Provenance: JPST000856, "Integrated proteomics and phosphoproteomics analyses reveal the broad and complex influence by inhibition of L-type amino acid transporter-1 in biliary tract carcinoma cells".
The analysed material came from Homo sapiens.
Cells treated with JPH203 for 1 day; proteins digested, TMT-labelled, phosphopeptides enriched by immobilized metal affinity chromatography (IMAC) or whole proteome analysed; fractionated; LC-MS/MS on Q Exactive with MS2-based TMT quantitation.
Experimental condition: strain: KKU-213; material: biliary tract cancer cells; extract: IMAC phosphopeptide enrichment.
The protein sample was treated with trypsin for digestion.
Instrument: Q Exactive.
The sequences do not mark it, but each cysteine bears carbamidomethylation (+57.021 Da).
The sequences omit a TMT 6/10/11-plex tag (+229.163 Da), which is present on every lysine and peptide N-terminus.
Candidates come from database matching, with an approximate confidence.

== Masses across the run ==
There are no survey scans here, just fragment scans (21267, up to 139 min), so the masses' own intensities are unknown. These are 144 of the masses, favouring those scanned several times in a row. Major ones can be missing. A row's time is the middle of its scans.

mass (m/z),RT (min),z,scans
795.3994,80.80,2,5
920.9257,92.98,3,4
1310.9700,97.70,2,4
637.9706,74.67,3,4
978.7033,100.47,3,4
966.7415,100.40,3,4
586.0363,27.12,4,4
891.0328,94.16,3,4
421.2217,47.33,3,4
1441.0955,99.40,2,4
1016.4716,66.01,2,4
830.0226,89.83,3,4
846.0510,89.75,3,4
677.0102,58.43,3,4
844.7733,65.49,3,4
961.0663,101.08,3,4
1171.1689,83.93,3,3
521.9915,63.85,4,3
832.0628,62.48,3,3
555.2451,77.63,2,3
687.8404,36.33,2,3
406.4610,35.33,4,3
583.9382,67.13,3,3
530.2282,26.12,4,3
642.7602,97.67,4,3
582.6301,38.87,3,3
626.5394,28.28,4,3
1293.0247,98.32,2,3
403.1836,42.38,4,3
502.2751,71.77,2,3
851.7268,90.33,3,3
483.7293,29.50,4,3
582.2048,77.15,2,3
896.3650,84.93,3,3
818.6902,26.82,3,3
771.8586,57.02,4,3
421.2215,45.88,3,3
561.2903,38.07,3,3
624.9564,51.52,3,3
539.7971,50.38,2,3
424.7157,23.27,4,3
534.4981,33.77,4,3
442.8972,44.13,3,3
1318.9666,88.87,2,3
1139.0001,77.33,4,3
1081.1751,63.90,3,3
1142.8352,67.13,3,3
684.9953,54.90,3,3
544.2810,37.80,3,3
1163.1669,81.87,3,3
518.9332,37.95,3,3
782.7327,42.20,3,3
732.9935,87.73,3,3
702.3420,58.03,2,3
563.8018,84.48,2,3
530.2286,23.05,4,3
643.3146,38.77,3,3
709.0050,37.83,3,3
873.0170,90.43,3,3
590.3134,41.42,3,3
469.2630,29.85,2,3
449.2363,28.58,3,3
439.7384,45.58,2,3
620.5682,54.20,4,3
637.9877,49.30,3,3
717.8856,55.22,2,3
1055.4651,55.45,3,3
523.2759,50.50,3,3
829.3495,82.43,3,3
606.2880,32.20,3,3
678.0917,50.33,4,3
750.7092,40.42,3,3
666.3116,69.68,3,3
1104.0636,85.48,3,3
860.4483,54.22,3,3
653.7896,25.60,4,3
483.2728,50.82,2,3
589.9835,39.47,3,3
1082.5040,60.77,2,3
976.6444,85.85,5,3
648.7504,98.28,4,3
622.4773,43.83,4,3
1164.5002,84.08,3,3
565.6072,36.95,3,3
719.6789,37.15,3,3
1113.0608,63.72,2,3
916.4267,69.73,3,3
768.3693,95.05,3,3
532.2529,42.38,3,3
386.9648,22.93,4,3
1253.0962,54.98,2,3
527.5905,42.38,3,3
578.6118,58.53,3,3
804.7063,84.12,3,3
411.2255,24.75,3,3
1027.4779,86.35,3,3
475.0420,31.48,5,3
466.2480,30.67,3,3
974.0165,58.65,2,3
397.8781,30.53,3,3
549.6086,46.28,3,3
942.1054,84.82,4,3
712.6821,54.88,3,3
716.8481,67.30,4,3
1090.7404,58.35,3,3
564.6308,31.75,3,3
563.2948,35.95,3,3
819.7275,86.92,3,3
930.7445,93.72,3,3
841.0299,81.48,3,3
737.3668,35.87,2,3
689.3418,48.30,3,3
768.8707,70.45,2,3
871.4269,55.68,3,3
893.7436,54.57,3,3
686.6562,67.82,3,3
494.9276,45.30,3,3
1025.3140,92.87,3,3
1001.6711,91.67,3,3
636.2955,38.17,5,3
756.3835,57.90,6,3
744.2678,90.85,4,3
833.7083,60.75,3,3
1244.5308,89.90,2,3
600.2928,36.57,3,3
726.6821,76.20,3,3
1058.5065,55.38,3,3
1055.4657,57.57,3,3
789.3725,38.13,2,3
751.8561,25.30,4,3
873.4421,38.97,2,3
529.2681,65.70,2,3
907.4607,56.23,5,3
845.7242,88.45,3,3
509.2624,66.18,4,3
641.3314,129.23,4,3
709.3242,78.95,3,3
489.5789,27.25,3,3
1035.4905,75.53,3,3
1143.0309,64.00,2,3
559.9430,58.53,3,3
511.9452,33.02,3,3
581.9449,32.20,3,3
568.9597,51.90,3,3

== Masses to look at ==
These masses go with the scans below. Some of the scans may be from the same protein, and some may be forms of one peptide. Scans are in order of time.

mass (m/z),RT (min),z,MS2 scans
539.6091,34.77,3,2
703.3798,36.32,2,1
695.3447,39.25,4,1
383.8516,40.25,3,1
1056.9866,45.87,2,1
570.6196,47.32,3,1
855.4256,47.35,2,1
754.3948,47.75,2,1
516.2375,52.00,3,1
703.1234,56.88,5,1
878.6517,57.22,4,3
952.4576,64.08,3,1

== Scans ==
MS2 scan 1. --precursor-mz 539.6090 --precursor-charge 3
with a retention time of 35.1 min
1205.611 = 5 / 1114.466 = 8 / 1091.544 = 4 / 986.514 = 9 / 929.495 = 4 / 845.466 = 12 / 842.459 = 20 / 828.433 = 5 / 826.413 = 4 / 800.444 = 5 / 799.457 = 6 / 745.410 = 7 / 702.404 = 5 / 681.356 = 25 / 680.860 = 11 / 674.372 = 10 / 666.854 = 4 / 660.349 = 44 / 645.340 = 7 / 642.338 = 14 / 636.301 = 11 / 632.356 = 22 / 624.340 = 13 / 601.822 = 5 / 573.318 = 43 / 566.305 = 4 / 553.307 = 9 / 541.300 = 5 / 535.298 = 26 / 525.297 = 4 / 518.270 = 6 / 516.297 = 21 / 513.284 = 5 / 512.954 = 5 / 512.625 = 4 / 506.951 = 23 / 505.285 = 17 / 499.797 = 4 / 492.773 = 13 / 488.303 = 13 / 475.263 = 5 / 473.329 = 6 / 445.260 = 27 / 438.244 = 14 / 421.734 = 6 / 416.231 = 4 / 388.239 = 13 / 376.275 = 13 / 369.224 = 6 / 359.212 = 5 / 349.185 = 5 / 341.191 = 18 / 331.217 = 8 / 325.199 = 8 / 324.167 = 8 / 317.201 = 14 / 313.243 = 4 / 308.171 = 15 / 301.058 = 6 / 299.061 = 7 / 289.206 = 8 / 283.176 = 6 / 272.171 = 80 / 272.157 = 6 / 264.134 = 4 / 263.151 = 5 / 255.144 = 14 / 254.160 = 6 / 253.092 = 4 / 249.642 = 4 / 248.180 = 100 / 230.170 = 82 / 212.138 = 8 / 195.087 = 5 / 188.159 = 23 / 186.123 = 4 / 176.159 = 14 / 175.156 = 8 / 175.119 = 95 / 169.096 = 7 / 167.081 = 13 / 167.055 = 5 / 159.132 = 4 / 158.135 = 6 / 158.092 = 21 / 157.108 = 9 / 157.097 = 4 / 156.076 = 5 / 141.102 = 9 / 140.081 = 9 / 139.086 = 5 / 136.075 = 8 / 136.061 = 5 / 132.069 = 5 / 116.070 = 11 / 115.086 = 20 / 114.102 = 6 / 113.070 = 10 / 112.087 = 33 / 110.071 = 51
Assignment: SAGAGSPARPPS[Phospho]PR
Match probability: 99%
Runners-up: none in contention
From: U7 snRNA-associated Sm-like protein LSm11 (LSM11, P83369)
Peak identities: 175.119 y1, 230.170 whole tag, 272.171 y2, 660.349 b6, 573.318 b5, 112.087 imm. R-NH3, 445.260 b3, 535.298 y5-H3PO4, 506.951 precursor-H3PO4 3+, 632.356 a6, 158.092 y1-NH3, 516.297 b4, 341.191 y3-H3PO4, 317.201 b1, 438.244 y4-H3PO4, 642.338 b6-H2O, 255.144 y2-NH3, 492.773 b9 2+, 488.303 a4, 388.239 b2, 624.340 b12-H3PO4 2+, 157.108 y1-H2O, 289.206 a1, 325.199 internal PAR, 254.160 y2-H2O, 800.444 a8, 828.433 b8, 541.300 b10 2+, 601.822 y13-H3PO4 2+, 566.305 y12-H3PO4 2+

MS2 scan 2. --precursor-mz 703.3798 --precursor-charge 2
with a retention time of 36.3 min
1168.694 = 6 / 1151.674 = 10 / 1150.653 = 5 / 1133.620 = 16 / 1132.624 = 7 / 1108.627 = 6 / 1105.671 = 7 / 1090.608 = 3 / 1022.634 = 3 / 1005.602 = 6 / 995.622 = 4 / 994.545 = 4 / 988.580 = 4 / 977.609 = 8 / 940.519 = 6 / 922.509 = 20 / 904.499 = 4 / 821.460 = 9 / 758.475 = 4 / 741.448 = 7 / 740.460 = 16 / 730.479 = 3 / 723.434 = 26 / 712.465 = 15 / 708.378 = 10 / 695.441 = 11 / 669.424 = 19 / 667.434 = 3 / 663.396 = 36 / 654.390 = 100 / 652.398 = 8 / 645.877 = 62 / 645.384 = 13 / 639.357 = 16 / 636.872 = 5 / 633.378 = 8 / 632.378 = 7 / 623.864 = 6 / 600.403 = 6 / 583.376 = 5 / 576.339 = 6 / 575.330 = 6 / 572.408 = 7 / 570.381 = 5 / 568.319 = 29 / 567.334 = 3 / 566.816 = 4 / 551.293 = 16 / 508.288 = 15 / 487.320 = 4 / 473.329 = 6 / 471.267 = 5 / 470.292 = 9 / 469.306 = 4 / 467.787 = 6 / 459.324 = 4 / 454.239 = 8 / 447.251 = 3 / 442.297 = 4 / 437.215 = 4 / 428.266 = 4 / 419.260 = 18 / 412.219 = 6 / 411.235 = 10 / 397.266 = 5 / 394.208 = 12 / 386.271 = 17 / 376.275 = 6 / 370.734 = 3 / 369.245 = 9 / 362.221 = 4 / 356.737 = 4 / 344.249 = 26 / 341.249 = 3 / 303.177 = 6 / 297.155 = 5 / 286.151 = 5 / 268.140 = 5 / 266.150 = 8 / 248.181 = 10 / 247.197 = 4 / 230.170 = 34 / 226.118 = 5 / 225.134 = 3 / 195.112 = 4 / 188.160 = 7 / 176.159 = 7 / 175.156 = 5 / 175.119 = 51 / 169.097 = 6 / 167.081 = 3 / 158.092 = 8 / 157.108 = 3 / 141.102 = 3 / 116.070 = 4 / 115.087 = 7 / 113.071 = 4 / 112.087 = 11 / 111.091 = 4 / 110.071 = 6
Assignment: RTLS[Phospho]APPAQR
Match probability: 99%
Runners-up: none in contention
From: Prickle planar cell polarity protein 3 (PRICKLE3, O43900)
Peak identities: 654.390 precursor-H3PO4 2+, 175.119 y1, 230.170 whole tag, 568.319 y5, 922.509 y9-H3PO4, 669.424 b4-H3PO4, 419.260 b6-H3PO4 2+, 386.271 b1, 639.357 y6, 740.460 b5-H3PO4, 551.293 y5-NH3, 394.208 internal PPAQ, 112.087 imm. R-NH3, 411.235 y8-H3PO4 2+, 708.378 y7-H3PO4, 821.460 y8-H3PO4, 470.292 b2-NH3, 266.150 internal APP, 158.092 y1-NH3, 454.239 y4-NH3, 572.408 a3, 467.787 b7-H3PO4 2+, 169.097 internal AP, 1005.602 b8-H3PO4, 303.177 y2, 600.403 b3, 286.151 y2-NH3, 471.267 y4, 297.155 internal PAQ, 583.376 b3-NH3, 195.112 internal PP, 459.324 a2, 469.306 b2-H2O, 487.320 b2, 370.734 b5-H3PO4 2+, 157.108 y1-H2O, 141.102 internal AP-CO, 567.334 b9-H3PO4 2+

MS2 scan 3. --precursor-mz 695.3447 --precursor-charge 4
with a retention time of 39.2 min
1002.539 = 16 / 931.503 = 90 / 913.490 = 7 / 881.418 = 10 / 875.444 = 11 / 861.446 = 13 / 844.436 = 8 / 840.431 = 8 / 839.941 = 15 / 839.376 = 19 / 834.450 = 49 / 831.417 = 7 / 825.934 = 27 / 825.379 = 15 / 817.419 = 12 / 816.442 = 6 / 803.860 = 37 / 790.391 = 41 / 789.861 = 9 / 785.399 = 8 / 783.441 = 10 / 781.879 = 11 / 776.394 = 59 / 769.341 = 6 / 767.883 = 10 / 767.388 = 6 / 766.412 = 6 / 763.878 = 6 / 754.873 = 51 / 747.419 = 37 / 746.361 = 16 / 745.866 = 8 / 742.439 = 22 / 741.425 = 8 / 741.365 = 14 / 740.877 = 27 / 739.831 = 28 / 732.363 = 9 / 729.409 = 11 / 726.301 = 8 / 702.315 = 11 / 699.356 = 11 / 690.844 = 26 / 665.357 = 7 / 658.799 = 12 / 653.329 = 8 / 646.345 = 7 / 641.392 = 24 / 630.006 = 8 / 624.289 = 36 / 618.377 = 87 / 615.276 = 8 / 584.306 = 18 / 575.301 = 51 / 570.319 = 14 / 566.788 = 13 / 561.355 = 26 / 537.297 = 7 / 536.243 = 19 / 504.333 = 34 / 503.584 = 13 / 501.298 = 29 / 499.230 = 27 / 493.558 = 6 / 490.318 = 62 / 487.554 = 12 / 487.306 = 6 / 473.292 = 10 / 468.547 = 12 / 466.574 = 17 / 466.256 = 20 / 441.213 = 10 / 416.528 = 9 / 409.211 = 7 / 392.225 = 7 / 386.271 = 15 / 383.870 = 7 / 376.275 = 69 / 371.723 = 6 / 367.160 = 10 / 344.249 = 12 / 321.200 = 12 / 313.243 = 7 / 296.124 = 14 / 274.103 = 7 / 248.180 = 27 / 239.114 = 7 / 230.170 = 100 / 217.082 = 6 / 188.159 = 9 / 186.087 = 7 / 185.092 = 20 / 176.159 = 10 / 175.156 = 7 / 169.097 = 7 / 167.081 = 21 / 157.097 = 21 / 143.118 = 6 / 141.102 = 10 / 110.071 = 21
Assignment: RDS[Phospho]GRPPGDSSGQAVAPSEGANK
Match probability: 99%
Runners-up: none in contention
From: Rho guanine nucleotide exchange factor 5 (ARHGEF5, Q12774)
Peak identities: 230.170 whole tag, 931.503 y7, 618.377 y4, 376.275 y1, 490.318 y2, 575.301 b9-H3PO4 2+, 754.873 b13-H3PO4 2+, 834.450 y6, 790.391 b14-H3PO4 2+, 803.860 b13 2+, 747.419 y5, 624.289 b9 2+, 501.298 b2, 739.831 b12 2+, 561.355 y3, 690.844 precursor-H2O 4+, 157.097 internal PS-CO, 167.081 internal PS-H2O, 466.256 y7 2+, 185.092 internal PS, 839.376 b14 2+, 536.243 b13 3+, 1002.539 y8, 386.271 b1, 570.319 b3-H3PO4, 658.799 b10-H2O 2+, 817.419 y6-NH3, 875.444 b16-H3PO4 2+, 729.409 y5-H2O, 702.315 b11-H2O 2+, 473.292 y2-NH3, 367.160 internal PPGD, 783.441 b5-H3PO4, 141.102 internal AP-CO, 881.418 b5, 441.213 b5 2+, 416.528 b9 3+, 274.103 internal SEG, 186.087 internal GQ, 169.097 internal AP, 913.490 y7-H2O, 392.225 b5-H3PO4 2+, 816.442 y6-H2O, 493.558 b12 3+, 217.082 internal SE

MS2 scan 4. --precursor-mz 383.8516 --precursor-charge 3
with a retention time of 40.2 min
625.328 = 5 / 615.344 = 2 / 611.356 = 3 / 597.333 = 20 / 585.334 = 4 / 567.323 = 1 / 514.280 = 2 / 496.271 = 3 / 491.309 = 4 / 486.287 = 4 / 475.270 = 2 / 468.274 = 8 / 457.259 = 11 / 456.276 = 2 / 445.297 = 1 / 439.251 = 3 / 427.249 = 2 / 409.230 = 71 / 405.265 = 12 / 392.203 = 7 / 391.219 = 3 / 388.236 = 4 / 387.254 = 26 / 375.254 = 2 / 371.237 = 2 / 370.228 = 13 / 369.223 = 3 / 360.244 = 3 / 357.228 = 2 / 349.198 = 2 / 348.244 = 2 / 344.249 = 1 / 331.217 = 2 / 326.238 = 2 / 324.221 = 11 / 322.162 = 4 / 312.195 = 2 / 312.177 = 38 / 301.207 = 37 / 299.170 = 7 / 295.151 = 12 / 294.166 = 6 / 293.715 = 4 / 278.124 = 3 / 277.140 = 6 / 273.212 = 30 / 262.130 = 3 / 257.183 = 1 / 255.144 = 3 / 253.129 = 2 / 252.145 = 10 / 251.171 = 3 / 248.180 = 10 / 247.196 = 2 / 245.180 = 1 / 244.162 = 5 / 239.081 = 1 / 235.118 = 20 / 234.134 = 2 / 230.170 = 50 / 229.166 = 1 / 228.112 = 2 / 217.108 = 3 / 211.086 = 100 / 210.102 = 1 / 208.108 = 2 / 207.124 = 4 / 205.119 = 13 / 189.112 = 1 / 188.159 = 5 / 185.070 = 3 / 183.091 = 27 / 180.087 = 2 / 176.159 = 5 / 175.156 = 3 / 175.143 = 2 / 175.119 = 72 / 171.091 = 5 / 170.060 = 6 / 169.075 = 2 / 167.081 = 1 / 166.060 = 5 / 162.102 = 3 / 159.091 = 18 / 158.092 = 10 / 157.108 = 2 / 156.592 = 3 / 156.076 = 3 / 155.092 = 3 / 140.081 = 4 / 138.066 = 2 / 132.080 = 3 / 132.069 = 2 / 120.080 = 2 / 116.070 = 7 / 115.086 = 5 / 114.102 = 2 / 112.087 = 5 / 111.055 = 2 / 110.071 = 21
Assignment: ASS[Phospho]WPHR
Match probability: 90%
Runners-up: AS[Phospho]SWPHR, probability 10%
From: Rho guanine nucleotide exchange factor 5 (ARHGEF5, Q12774)
Peak identities (top candidate): 175.119 y1, 409.230 y3, 230.170 whole tag, 312.177 y2, 301.207 b1, 273.212 a1, 110.071 imm. H, 235.118 internal PH, 159.091 imm. W, 205.119 y3 2+, 370.228 b2-H2O, 295.151 y2-NH3, 457.259 b3-H3PO4, 158.092 y1-NH3, 392.203 y3-NH3, 294.166 y2-H2O, 112.087 imm. R-NH3, 388.236 b2, 207.124 internal PH-CO, 360.244 a2, 391.219 y3-H2O, 156.592 y2 2+, 157.108 y1-H2O

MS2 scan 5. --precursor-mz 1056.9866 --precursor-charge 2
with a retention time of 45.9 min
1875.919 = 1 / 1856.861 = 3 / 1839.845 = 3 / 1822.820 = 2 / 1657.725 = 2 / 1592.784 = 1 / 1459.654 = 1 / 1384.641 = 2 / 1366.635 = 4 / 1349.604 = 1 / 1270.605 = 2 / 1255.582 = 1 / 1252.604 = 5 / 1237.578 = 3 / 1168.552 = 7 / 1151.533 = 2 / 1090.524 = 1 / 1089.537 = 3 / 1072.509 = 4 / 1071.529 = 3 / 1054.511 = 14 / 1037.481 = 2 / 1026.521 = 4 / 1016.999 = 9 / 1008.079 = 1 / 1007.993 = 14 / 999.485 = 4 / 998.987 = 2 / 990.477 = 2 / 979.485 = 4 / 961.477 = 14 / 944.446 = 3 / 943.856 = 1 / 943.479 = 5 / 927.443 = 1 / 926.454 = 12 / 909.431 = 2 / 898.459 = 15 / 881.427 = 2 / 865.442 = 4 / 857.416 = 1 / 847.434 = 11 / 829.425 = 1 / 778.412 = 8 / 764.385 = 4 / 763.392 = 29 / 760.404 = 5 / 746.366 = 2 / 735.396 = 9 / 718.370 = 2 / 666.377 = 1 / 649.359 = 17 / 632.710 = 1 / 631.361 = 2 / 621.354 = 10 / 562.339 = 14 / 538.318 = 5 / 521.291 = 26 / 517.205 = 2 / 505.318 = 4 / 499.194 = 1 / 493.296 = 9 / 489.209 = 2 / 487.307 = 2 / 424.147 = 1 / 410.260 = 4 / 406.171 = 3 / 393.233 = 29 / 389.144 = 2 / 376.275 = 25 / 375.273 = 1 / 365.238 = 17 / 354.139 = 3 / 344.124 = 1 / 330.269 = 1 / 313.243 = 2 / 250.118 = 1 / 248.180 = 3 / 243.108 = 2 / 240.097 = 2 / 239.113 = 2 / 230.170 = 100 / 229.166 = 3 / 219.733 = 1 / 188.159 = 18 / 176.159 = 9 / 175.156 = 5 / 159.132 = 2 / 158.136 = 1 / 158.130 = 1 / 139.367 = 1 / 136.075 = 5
Assignment: YQQNYQNSES[Phospho]GEK
Match probability: 65%
Runners-up: YQQNYQNS[Phospho]ESGEK, probability 30%
From: Y-box-binding protein 1 (YBX1, P67809)
Peak identities (top candidate): 230.170 whole tag, 393.233 b1, 763.392 b4, 521.291 b2, 376.275 y1, 365.238 a1, 898.459 a5, 961.477 y7-H3PO4, 1007.993 precursor-H3PO4 2+, 562.339 y3, 1054.511 b6, 926.454 b5, 847.434 y6-H3PO4, 621.354 a3, 493.296 a2, 735.396 a4, 1168.552 b7, 760.404 y5-H3PO4, 136.075 imm. Y, 1252.604 y9-H3PO4, 1026.521 a6, 505.318 y2, 406.171 internal QNY, 1089.537 y8-H3PO4, 1237.578 b8-H2O, 746.366 b4-NH3, 1151.533 b7-NH3, 631.361 y4-H3PO4, 243.108 internal QN, 487.307 y2-H2O, 909.431 b5-NH3, 1384.641 b9, 1037.481 b6-NH3, 1255.582 b8

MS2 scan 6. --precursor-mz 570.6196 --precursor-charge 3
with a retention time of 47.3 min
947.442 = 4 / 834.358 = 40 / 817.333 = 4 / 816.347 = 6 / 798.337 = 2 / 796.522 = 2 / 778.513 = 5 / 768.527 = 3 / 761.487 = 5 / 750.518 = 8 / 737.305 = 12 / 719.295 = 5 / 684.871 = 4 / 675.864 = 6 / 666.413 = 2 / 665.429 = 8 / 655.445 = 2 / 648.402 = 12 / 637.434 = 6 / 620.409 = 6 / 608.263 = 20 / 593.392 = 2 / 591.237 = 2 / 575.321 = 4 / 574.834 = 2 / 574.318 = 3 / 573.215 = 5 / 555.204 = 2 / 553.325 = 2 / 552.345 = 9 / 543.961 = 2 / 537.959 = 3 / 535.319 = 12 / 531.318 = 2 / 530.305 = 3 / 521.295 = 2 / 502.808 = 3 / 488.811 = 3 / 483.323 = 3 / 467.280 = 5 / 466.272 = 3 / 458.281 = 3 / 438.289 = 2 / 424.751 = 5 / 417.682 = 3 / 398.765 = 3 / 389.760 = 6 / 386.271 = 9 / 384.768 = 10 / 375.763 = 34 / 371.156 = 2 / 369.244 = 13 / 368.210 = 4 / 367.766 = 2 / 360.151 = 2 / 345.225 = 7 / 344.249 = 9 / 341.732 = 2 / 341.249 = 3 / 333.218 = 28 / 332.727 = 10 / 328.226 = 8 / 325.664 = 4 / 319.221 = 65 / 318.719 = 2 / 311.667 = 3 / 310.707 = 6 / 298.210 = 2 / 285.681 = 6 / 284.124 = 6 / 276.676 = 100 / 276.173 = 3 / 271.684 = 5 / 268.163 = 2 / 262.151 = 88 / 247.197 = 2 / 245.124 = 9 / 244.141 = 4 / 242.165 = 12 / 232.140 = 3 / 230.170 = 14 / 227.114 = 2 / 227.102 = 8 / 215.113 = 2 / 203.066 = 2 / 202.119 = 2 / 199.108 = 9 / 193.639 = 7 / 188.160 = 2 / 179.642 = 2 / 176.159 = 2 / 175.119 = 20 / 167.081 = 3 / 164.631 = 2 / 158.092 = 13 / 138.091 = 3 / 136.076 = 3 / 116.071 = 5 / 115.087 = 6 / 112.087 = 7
Assignment: RPS[Phospho]ILPEGSSDSR
Match probability: 99%
Runners-up: none in contention
From: Rho guanine nucleotide exchange factor 5 (ARHGEF5, Q12774)
Peak identities: 276.676 b3-H3PO4 2+, 262.151 y2, 834.358 y8, 333.218 b4-H3PO4 2+, 175.119 y1, 608.263 y6, 230.170 whole tag, 158.092 y1-NH3, 242.165 b2 2+, 737.305 y7, 245.124 y2-NH3, 199.108 internal PE-CO, 386.271 b1, 552.345 b3-H3PO4, 227.102 internal PE, 665.429 b4-H3PO4, 193.639 b1 2+, 112.087 imm. R-NH3, 675.864 b11-H3PO4 2+, 816.347 y8-H2O, 389.760 b5-H3PO4 2+, 284.124 internal PEG, 573.215 internal PEGSSD, 719.295 y7-H2O, 778.513 b5-H3PO4, 325.664 b3 2+, 244.141 y2-H2O, 817.333 y8-NH3, 947.442 y9, 537.959 precursor-H3PO4 3+, 483.323 b2, 502.808 b7-H3PO4 2+, 417.682 y8 2+, 438.289 b6-H3PO4 2+, 203.066 internal SD, 371.156 internal PEGS, 574.834 b9-H3PO4 2+, 531.318 b8-H3PO4 2+, 591.237 y6-NH3, 360.151 y3-NH3

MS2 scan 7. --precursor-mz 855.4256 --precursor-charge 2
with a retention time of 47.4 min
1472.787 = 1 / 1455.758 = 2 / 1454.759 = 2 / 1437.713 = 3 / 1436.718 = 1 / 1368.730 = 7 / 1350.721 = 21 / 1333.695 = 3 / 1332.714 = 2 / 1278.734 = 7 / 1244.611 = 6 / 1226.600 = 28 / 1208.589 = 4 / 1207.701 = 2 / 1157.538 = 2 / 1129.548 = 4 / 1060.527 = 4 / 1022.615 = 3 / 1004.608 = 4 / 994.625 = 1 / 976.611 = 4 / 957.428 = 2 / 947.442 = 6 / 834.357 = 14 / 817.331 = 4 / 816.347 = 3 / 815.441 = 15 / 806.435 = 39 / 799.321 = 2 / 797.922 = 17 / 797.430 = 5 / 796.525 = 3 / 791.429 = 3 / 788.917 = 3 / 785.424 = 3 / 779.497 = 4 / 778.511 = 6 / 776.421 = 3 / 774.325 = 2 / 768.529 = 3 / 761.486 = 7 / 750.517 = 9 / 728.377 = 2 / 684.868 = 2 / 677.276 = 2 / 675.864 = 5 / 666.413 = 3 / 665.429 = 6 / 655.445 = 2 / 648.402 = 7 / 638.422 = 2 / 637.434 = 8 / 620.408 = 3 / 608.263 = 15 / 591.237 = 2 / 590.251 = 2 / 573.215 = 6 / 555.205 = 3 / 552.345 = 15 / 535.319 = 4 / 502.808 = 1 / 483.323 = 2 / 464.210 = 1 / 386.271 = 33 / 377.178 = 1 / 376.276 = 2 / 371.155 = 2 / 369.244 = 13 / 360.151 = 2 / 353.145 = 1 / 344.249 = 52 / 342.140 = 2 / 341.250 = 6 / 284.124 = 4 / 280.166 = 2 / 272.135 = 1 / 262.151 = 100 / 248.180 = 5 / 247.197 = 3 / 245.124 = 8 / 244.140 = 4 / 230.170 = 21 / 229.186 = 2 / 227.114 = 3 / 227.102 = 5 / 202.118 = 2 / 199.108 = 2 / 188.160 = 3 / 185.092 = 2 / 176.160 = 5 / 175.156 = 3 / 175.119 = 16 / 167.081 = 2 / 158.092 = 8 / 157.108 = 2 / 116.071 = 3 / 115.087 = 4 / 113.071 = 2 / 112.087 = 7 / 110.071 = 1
The same neutral mass as scan 6, at another charge and at about the same time. Shared peaks include scan 6's b1, b2, y1, y2, y6, y8 and y9.
Assignment: RPS[Phospho]ILPEGSSDSR
Match probability: 99%
Runners-up: none in contention
From: Rho guanine nucleotide exchange factor 5 (ARHGEF5, Q12774)
Peak identities: 262.151 y2, 806.435 precursor-H3PO4 2+, 386.271 b1, 1226.600 y12-H3PO4, 230.170 whole tag, 1350.721 b11-H3PO4, 175.119 y1, 608.263 y6, 552.345 b3-H3PO4, 834.357 y8, 245.124 y2-NH3, 158.092 y1-NH3, 112.087 imm. R-NH3, 573.215 internal PEGSSD, 947.442 y9, 665.429 b4-H3PO4, 778.511 b5-H3PO4, 675.864 b11-H3PO4 2+, 227.102 internal PE, 1060.527 y10, 817.331 y8-NH3, 284.124 internal PEG, 244.140 y2-H2O, 1004.608 b7-H3PO4, 1129.548 y11-H3PO4, 816.347 y8-H2O, 590.251 y6-H2O, 371.155 internal PEGS, 157.108 y1-H2O, 199.108 internal PE-CO, 591.237 y6-NH3, 483.323 b2, 360.151 y3-NH3, 377.178 y3, 502.808 b7-H3PO4 2+, 464.210 y4

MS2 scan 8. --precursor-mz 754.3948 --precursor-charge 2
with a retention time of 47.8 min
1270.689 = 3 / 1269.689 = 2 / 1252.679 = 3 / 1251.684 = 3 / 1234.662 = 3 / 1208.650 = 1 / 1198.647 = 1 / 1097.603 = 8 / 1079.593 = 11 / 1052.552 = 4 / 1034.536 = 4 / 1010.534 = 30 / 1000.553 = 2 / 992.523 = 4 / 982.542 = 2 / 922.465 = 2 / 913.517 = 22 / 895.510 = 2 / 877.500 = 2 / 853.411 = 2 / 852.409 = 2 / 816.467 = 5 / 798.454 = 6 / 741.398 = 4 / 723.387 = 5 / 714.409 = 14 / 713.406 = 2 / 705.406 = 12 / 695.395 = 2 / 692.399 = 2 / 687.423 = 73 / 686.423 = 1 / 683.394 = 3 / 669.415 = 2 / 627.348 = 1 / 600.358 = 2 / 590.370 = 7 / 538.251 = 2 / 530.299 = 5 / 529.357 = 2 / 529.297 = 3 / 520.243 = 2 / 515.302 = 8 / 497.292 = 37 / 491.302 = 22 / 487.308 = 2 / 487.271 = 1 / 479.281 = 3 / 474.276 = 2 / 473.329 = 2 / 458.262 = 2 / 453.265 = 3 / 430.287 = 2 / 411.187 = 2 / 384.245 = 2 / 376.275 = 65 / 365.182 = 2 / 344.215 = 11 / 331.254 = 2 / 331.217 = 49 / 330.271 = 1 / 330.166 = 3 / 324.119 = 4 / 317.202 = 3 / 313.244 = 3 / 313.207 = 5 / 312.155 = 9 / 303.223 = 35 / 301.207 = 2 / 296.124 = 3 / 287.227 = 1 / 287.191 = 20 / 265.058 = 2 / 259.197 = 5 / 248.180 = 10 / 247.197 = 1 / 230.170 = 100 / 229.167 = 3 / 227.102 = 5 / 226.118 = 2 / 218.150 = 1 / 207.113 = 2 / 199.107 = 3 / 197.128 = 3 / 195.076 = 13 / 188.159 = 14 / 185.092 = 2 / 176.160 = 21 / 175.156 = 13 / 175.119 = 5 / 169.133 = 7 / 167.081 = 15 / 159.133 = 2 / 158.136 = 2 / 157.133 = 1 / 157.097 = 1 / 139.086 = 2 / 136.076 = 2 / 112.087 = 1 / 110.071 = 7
Assignment: T[Phospho]PSPEPVDK
Match probability: 50%
Runners-up: TPS[Phospho]PEPVDK, probability 45%
From: Nischarin (NISCH, Q9Y2I1)
Peak identities (top candidate): 230.170 whole tag, 687.423 y4, 376.275 y1, 497.292 b3-H3PO4, 491.302 y2, 913.517 y6, 705.406 precursor-H3PO4 2+, 344.215 y4 2+, 1079.593 y8-H2O, 312.155 internal PVD, 1097.603 y8, 590.370 y3, 798.454 y5-H2O, 816.467 y5, 723.387 b5-H3PO4, 1034.536 b8-H3PO4, 982.542 y7-H2O, 669.415 y4-H2O, 895.510 y6-H2O, 1000.553 y7, 474.276 y2-NH3, 411.187 b1, 538.251 internal PEPVD

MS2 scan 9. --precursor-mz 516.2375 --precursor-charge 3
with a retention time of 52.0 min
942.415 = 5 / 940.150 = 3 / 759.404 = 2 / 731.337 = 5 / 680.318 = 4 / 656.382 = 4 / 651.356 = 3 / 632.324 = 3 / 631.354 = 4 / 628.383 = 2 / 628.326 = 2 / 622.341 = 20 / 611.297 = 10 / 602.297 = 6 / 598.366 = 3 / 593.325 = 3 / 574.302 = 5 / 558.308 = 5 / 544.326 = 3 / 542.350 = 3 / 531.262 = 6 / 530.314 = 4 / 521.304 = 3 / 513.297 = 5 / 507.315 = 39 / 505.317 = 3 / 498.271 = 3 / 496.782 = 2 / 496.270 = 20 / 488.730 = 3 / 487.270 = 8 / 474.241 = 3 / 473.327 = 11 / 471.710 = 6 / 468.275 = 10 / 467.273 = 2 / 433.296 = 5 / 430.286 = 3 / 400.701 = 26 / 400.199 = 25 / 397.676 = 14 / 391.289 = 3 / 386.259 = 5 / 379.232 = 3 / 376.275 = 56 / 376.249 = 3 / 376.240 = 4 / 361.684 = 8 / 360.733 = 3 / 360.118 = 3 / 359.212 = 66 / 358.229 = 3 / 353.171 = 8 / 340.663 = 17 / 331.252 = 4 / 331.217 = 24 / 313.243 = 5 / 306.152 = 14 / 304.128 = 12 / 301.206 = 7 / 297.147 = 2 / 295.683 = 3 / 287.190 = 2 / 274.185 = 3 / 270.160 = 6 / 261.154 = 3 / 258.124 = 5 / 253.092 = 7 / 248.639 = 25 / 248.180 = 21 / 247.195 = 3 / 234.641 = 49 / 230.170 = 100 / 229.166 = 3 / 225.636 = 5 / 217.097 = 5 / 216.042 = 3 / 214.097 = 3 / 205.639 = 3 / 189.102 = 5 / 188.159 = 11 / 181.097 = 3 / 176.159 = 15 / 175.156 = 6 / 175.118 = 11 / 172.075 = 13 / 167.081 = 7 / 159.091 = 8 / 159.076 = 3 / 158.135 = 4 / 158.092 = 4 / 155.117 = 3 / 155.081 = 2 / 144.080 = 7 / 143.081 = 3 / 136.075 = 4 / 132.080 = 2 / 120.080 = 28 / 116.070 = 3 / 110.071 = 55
Assignment: EHDS[Phospho]FDMK
Match probability: 99%
Runners-up: none in contention
From: tRNA (32-2'-O)-methyltransferase regulator THADA (THADA, Q6YHU6)
Peak identities: 230.170 whole tag, 359.212 b1, 376.275 y1, 110.071 imm. H, 507.315 y2, 120.080 imm. F, 248.639 b2 2+, 331.217 a1, 622.341 y3, 496.270 b2, 340.663 b4-H3PO4 2+, 306.152 b3 2+, 468.275 a2, 611.297 b3, 253.092 internal HD, 471.710 b6-H3PO4 2+, 942.415 b6-H3PO4, 680.318 b4-H3PO4, 297.147 b3-H2O 2+

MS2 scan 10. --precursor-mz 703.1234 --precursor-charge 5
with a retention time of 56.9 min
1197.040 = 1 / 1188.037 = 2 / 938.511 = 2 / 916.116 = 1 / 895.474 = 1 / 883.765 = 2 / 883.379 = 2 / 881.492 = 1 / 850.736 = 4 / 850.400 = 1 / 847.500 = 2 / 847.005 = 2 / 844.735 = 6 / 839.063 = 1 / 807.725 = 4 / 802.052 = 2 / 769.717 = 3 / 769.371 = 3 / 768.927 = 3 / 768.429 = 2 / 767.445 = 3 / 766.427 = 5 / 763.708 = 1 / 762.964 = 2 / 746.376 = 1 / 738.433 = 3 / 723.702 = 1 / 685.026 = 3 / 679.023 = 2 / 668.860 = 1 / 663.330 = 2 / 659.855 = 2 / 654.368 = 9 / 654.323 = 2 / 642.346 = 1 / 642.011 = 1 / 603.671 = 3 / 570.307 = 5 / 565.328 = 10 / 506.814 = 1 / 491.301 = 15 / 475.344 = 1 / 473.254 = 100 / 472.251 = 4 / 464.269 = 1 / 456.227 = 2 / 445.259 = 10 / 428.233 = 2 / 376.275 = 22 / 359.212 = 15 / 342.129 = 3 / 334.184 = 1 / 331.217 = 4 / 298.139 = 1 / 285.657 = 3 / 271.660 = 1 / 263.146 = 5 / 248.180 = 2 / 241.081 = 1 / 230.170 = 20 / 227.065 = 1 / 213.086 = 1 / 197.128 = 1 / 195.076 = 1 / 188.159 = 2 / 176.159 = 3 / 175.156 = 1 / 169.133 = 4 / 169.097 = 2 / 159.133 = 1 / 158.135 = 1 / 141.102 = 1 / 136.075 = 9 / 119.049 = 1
Assignment: ENPPVEDS[Phospho]S[Phospho]DEDDKRNQGNLYDK
Match probability: 99%
Runners-up: none in contention
From: Dolichyl-diphosphooligosaccharide--protein glycosyltransferase subunit STT3B (STT3B, Q8TCJ2)
Peak identities: 473.254 b2, 376.275 y1, 230.170 whole tag, 359.212 b1, 491.301 y2, 445.259 a2, 565.328 y10 3+, 654.368 y3, 136.075 imm. Y, 570.307 b3, 766.427 b5, 331.217 a1, 169.133 internal PV-CO, 603.671 y11 3+, 685.026 y13 3+, 738.433 a5, 767.445 y4, 456.227 b2-NH3, 938.511 y6, 659.855 y9-H2O 2+, 642.346 y12 3+ 13C, 895.474 b6, 197.128 internal PV, 668.860 y9 2+, 642.011 y12 3+, 881.492 y5

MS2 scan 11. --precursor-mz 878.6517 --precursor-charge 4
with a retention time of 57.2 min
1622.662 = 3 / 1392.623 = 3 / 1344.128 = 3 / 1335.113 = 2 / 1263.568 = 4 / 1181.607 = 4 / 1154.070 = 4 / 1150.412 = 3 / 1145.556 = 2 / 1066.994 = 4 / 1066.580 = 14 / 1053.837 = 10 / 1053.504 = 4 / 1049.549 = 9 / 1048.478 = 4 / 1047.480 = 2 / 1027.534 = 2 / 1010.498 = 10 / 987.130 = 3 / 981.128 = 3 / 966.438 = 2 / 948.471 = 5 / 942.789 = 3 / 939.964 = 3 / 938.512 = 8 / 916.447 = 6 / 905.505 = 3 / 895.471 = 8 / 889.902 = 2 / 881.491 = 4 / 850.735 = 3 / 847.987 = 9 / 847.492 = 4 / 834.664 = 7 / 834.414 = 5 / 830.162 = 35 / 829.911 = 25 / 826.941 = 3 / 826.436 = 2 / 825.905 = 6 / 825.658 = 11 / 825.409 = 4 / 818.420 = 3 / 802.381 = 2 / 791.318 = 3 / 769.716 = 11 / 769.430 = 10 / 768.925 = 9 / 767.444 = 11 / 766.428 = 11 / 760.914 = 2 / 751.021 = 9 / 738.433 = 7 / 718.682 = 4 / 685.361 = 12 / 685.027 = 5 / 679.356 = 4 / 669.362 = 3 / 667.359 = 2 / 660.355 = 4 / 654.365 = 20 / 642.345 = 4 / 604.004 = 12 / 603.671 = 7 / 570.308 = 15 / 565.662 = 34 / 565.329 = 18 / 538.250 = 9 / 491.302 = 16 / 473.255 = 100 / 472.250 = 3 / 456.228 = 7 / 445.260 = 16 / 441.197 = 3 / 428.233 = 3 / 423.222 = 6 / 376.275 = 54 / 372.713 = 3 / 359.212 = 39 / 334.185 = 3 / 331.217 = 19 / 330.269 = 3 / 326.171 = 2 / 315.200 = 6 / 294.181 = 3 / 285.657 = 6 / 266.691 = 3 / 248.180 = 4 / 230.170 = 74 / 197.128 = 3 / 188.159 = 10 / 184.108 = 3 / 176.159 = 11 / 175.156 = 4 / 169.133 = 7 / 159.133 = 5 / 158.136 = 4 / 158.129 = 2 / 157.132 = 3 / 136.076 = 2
Same neutral mass as scan 10, in a different charge state and at about the same time. Recurring here: that scan's y2, y3, y4, y5, y6, y10 3+, y11 3+ and y13 3+.
Assignment: ENPPVEDS[Phospho]S[Phospho]DEDDKRNQGNLYDK
Match probability: 99%
Runners-up: none in contention
From: Dolichyl-diphosphooligosaccharide--protein glycosyltransferase subunit STT3B (STT3B, Q8TCJ2)
Peak identities: 473.255 b2, 230.170 whole tag, 376.275 y1, 359.212 b1, 565.662 y10 3+ 13C, 654.365 y3, 331.217 a1, 565.329 y10 3+, 491.302 y2, 445.260 a2, 570.308 b3, 1066.580 y7, 604.004 y11 3+ 13C, 766.428 b5, 767.444 y4, 1010.498 b7, 538.250 internal PPVED, 1049.549 y7-NH3, 895.471 b6, 938.512 y6, 603.671 y11 3+, 738.433 a5, 456.228 b2-NH3, 169.133 internal PV-CO, 423.222 internal PPVE, 685.027 y13 3+, 847.492 y10 2+, 881.491 y5, 441.197 internal PVED, 197.128 internal PV, 294.181 internal PPV, 667.359 b4, 136.076 imm. Y, 326.171 internal PVE

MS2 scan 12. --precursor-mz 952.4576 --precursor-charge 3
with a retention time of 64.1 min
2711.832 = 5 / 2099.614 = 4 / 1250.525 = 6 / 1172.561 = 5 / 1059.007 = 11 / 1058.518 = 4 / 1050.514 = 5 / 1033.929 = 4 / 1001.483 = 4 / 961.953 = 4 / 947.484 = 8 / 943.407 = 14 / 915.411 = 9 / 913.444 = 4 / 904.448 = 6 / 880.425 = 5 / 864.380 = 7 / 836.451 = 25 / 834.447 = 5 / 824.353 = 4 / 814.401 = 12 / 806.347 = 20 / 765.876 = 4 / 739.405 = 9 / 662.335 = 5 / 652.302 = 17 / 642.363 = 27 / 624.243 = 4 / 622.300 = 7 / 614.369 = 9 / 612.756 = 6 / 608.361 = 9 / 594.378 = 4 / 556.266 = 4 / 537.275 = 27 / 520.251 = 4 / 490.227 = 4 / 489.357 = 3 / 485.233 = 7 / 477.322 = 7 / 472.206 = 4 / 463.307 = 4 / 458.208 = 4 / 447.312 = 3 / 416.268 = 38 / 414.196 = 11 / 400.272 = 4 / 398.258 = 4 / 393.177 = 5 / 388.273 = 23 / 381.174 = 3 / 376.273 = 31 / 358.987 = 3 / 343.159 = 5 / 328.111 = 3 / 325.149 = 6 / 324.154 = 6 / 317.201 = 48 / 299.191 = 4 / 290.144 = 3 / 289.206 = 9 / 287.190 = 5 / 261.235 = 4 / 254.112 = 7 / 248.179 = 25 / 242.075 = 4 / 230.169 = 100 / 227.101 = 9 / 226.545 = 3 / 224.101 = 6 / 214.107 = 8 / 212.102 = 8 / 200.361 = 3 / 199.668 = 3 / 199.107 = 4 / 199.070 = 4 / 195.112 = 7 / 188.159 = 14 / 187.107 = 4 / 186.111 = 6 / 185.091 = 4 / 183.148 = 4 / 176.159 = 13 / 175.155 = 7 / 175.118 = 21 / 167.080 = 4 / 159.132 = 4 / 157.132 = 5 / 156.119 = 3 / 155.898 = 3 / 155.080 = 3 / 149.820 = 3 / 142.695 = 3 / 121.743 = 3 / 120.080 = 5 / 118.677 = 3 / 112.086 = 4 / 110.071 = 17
Assignment: SVPEPPPES[Phospho]PGQPNLRPDDSAFGR
Match probability: 90%
Runners-up: none in contention
From: Prickle planar cell polarity protein 3 (PRICKLE3, O43900)
Peak identities: 230.169 whole tag, 317.201 b1, 416.268 b2, 537.275 y5, 642.363 b4, 388.273 a2, 175.118 y1, 652.302 y6, 289.206 a1, 614.369 a4, 864.380 y8, 324.154 internal PEP, 120.080 imm. F, 1058.518 y20-H3PO4 2+, 398.258 b2-H2O, 112.086 imm. R-NH3, 520.251 y5-NH3, 328.111 internal PDD

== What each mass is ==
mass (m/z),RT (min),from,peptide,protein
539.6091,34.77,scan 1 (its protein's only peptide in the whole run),SAGAGSPARPPS[Phospho]PR,LSM11 (rests on one peptide)
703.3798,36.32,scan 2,RTLS[Phospho]APPAQR,PRICKLE3
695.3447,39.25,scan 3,RDS[Phospho]GRPPGDSSGQAVAPSEGANK,ARHGEF5
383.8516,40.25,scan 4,ASS[Phospho]WPHR (site uncertain),ARHGEF5
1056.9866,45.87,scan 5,YQQNYQNSES[Phospho]GEK (site uncertain),YBX1
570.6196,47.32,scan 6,RPS[Phospho]ILPEGSSDSR,ARHGEF5
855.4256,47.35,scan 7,RPS[Phospho]ILPEGSSDSR,ARHGEF5
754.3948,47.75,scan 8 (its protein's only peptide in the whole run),T[Phospho]PSPEPVDK (site uncertain),NISCH (rests on one peptide)
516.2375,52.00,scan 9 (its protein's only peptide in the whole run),EHDS[Phospho]FDMK,THADA (rests on one peptide)
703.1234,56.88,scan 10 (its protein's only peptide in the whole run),ENPPVEDS[Phospho]S[Phospho]DEDDKRNQGNLYDK,STT3B (rests on one peptide)
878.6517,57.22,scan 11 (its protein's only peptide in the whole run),ENPPVEDS[Phospho]S[Phospho]DEDDKRNQGNLYDK,STT3B (rests on one peptide)
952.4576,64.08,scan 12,SVPEPPPES[Phospho]PGQPNLRPDDSAFGR,PRICKLE3

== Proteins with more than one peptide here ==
- Scans 2 and 12: 2 peptides of Prickle planar cell polarity protein 3 (PRICKLE3, O43900). These scans cover residues 445-468 and 488-497 of its 615 residues.
- Scans 3, 4, 6 and 7: 3 peptides of Rho guanine nucleotide exchange factor 5 (ARHGEF5, Q12774). These scans cover residues 1002-1031 and 1042-1054 of its 1597 residues.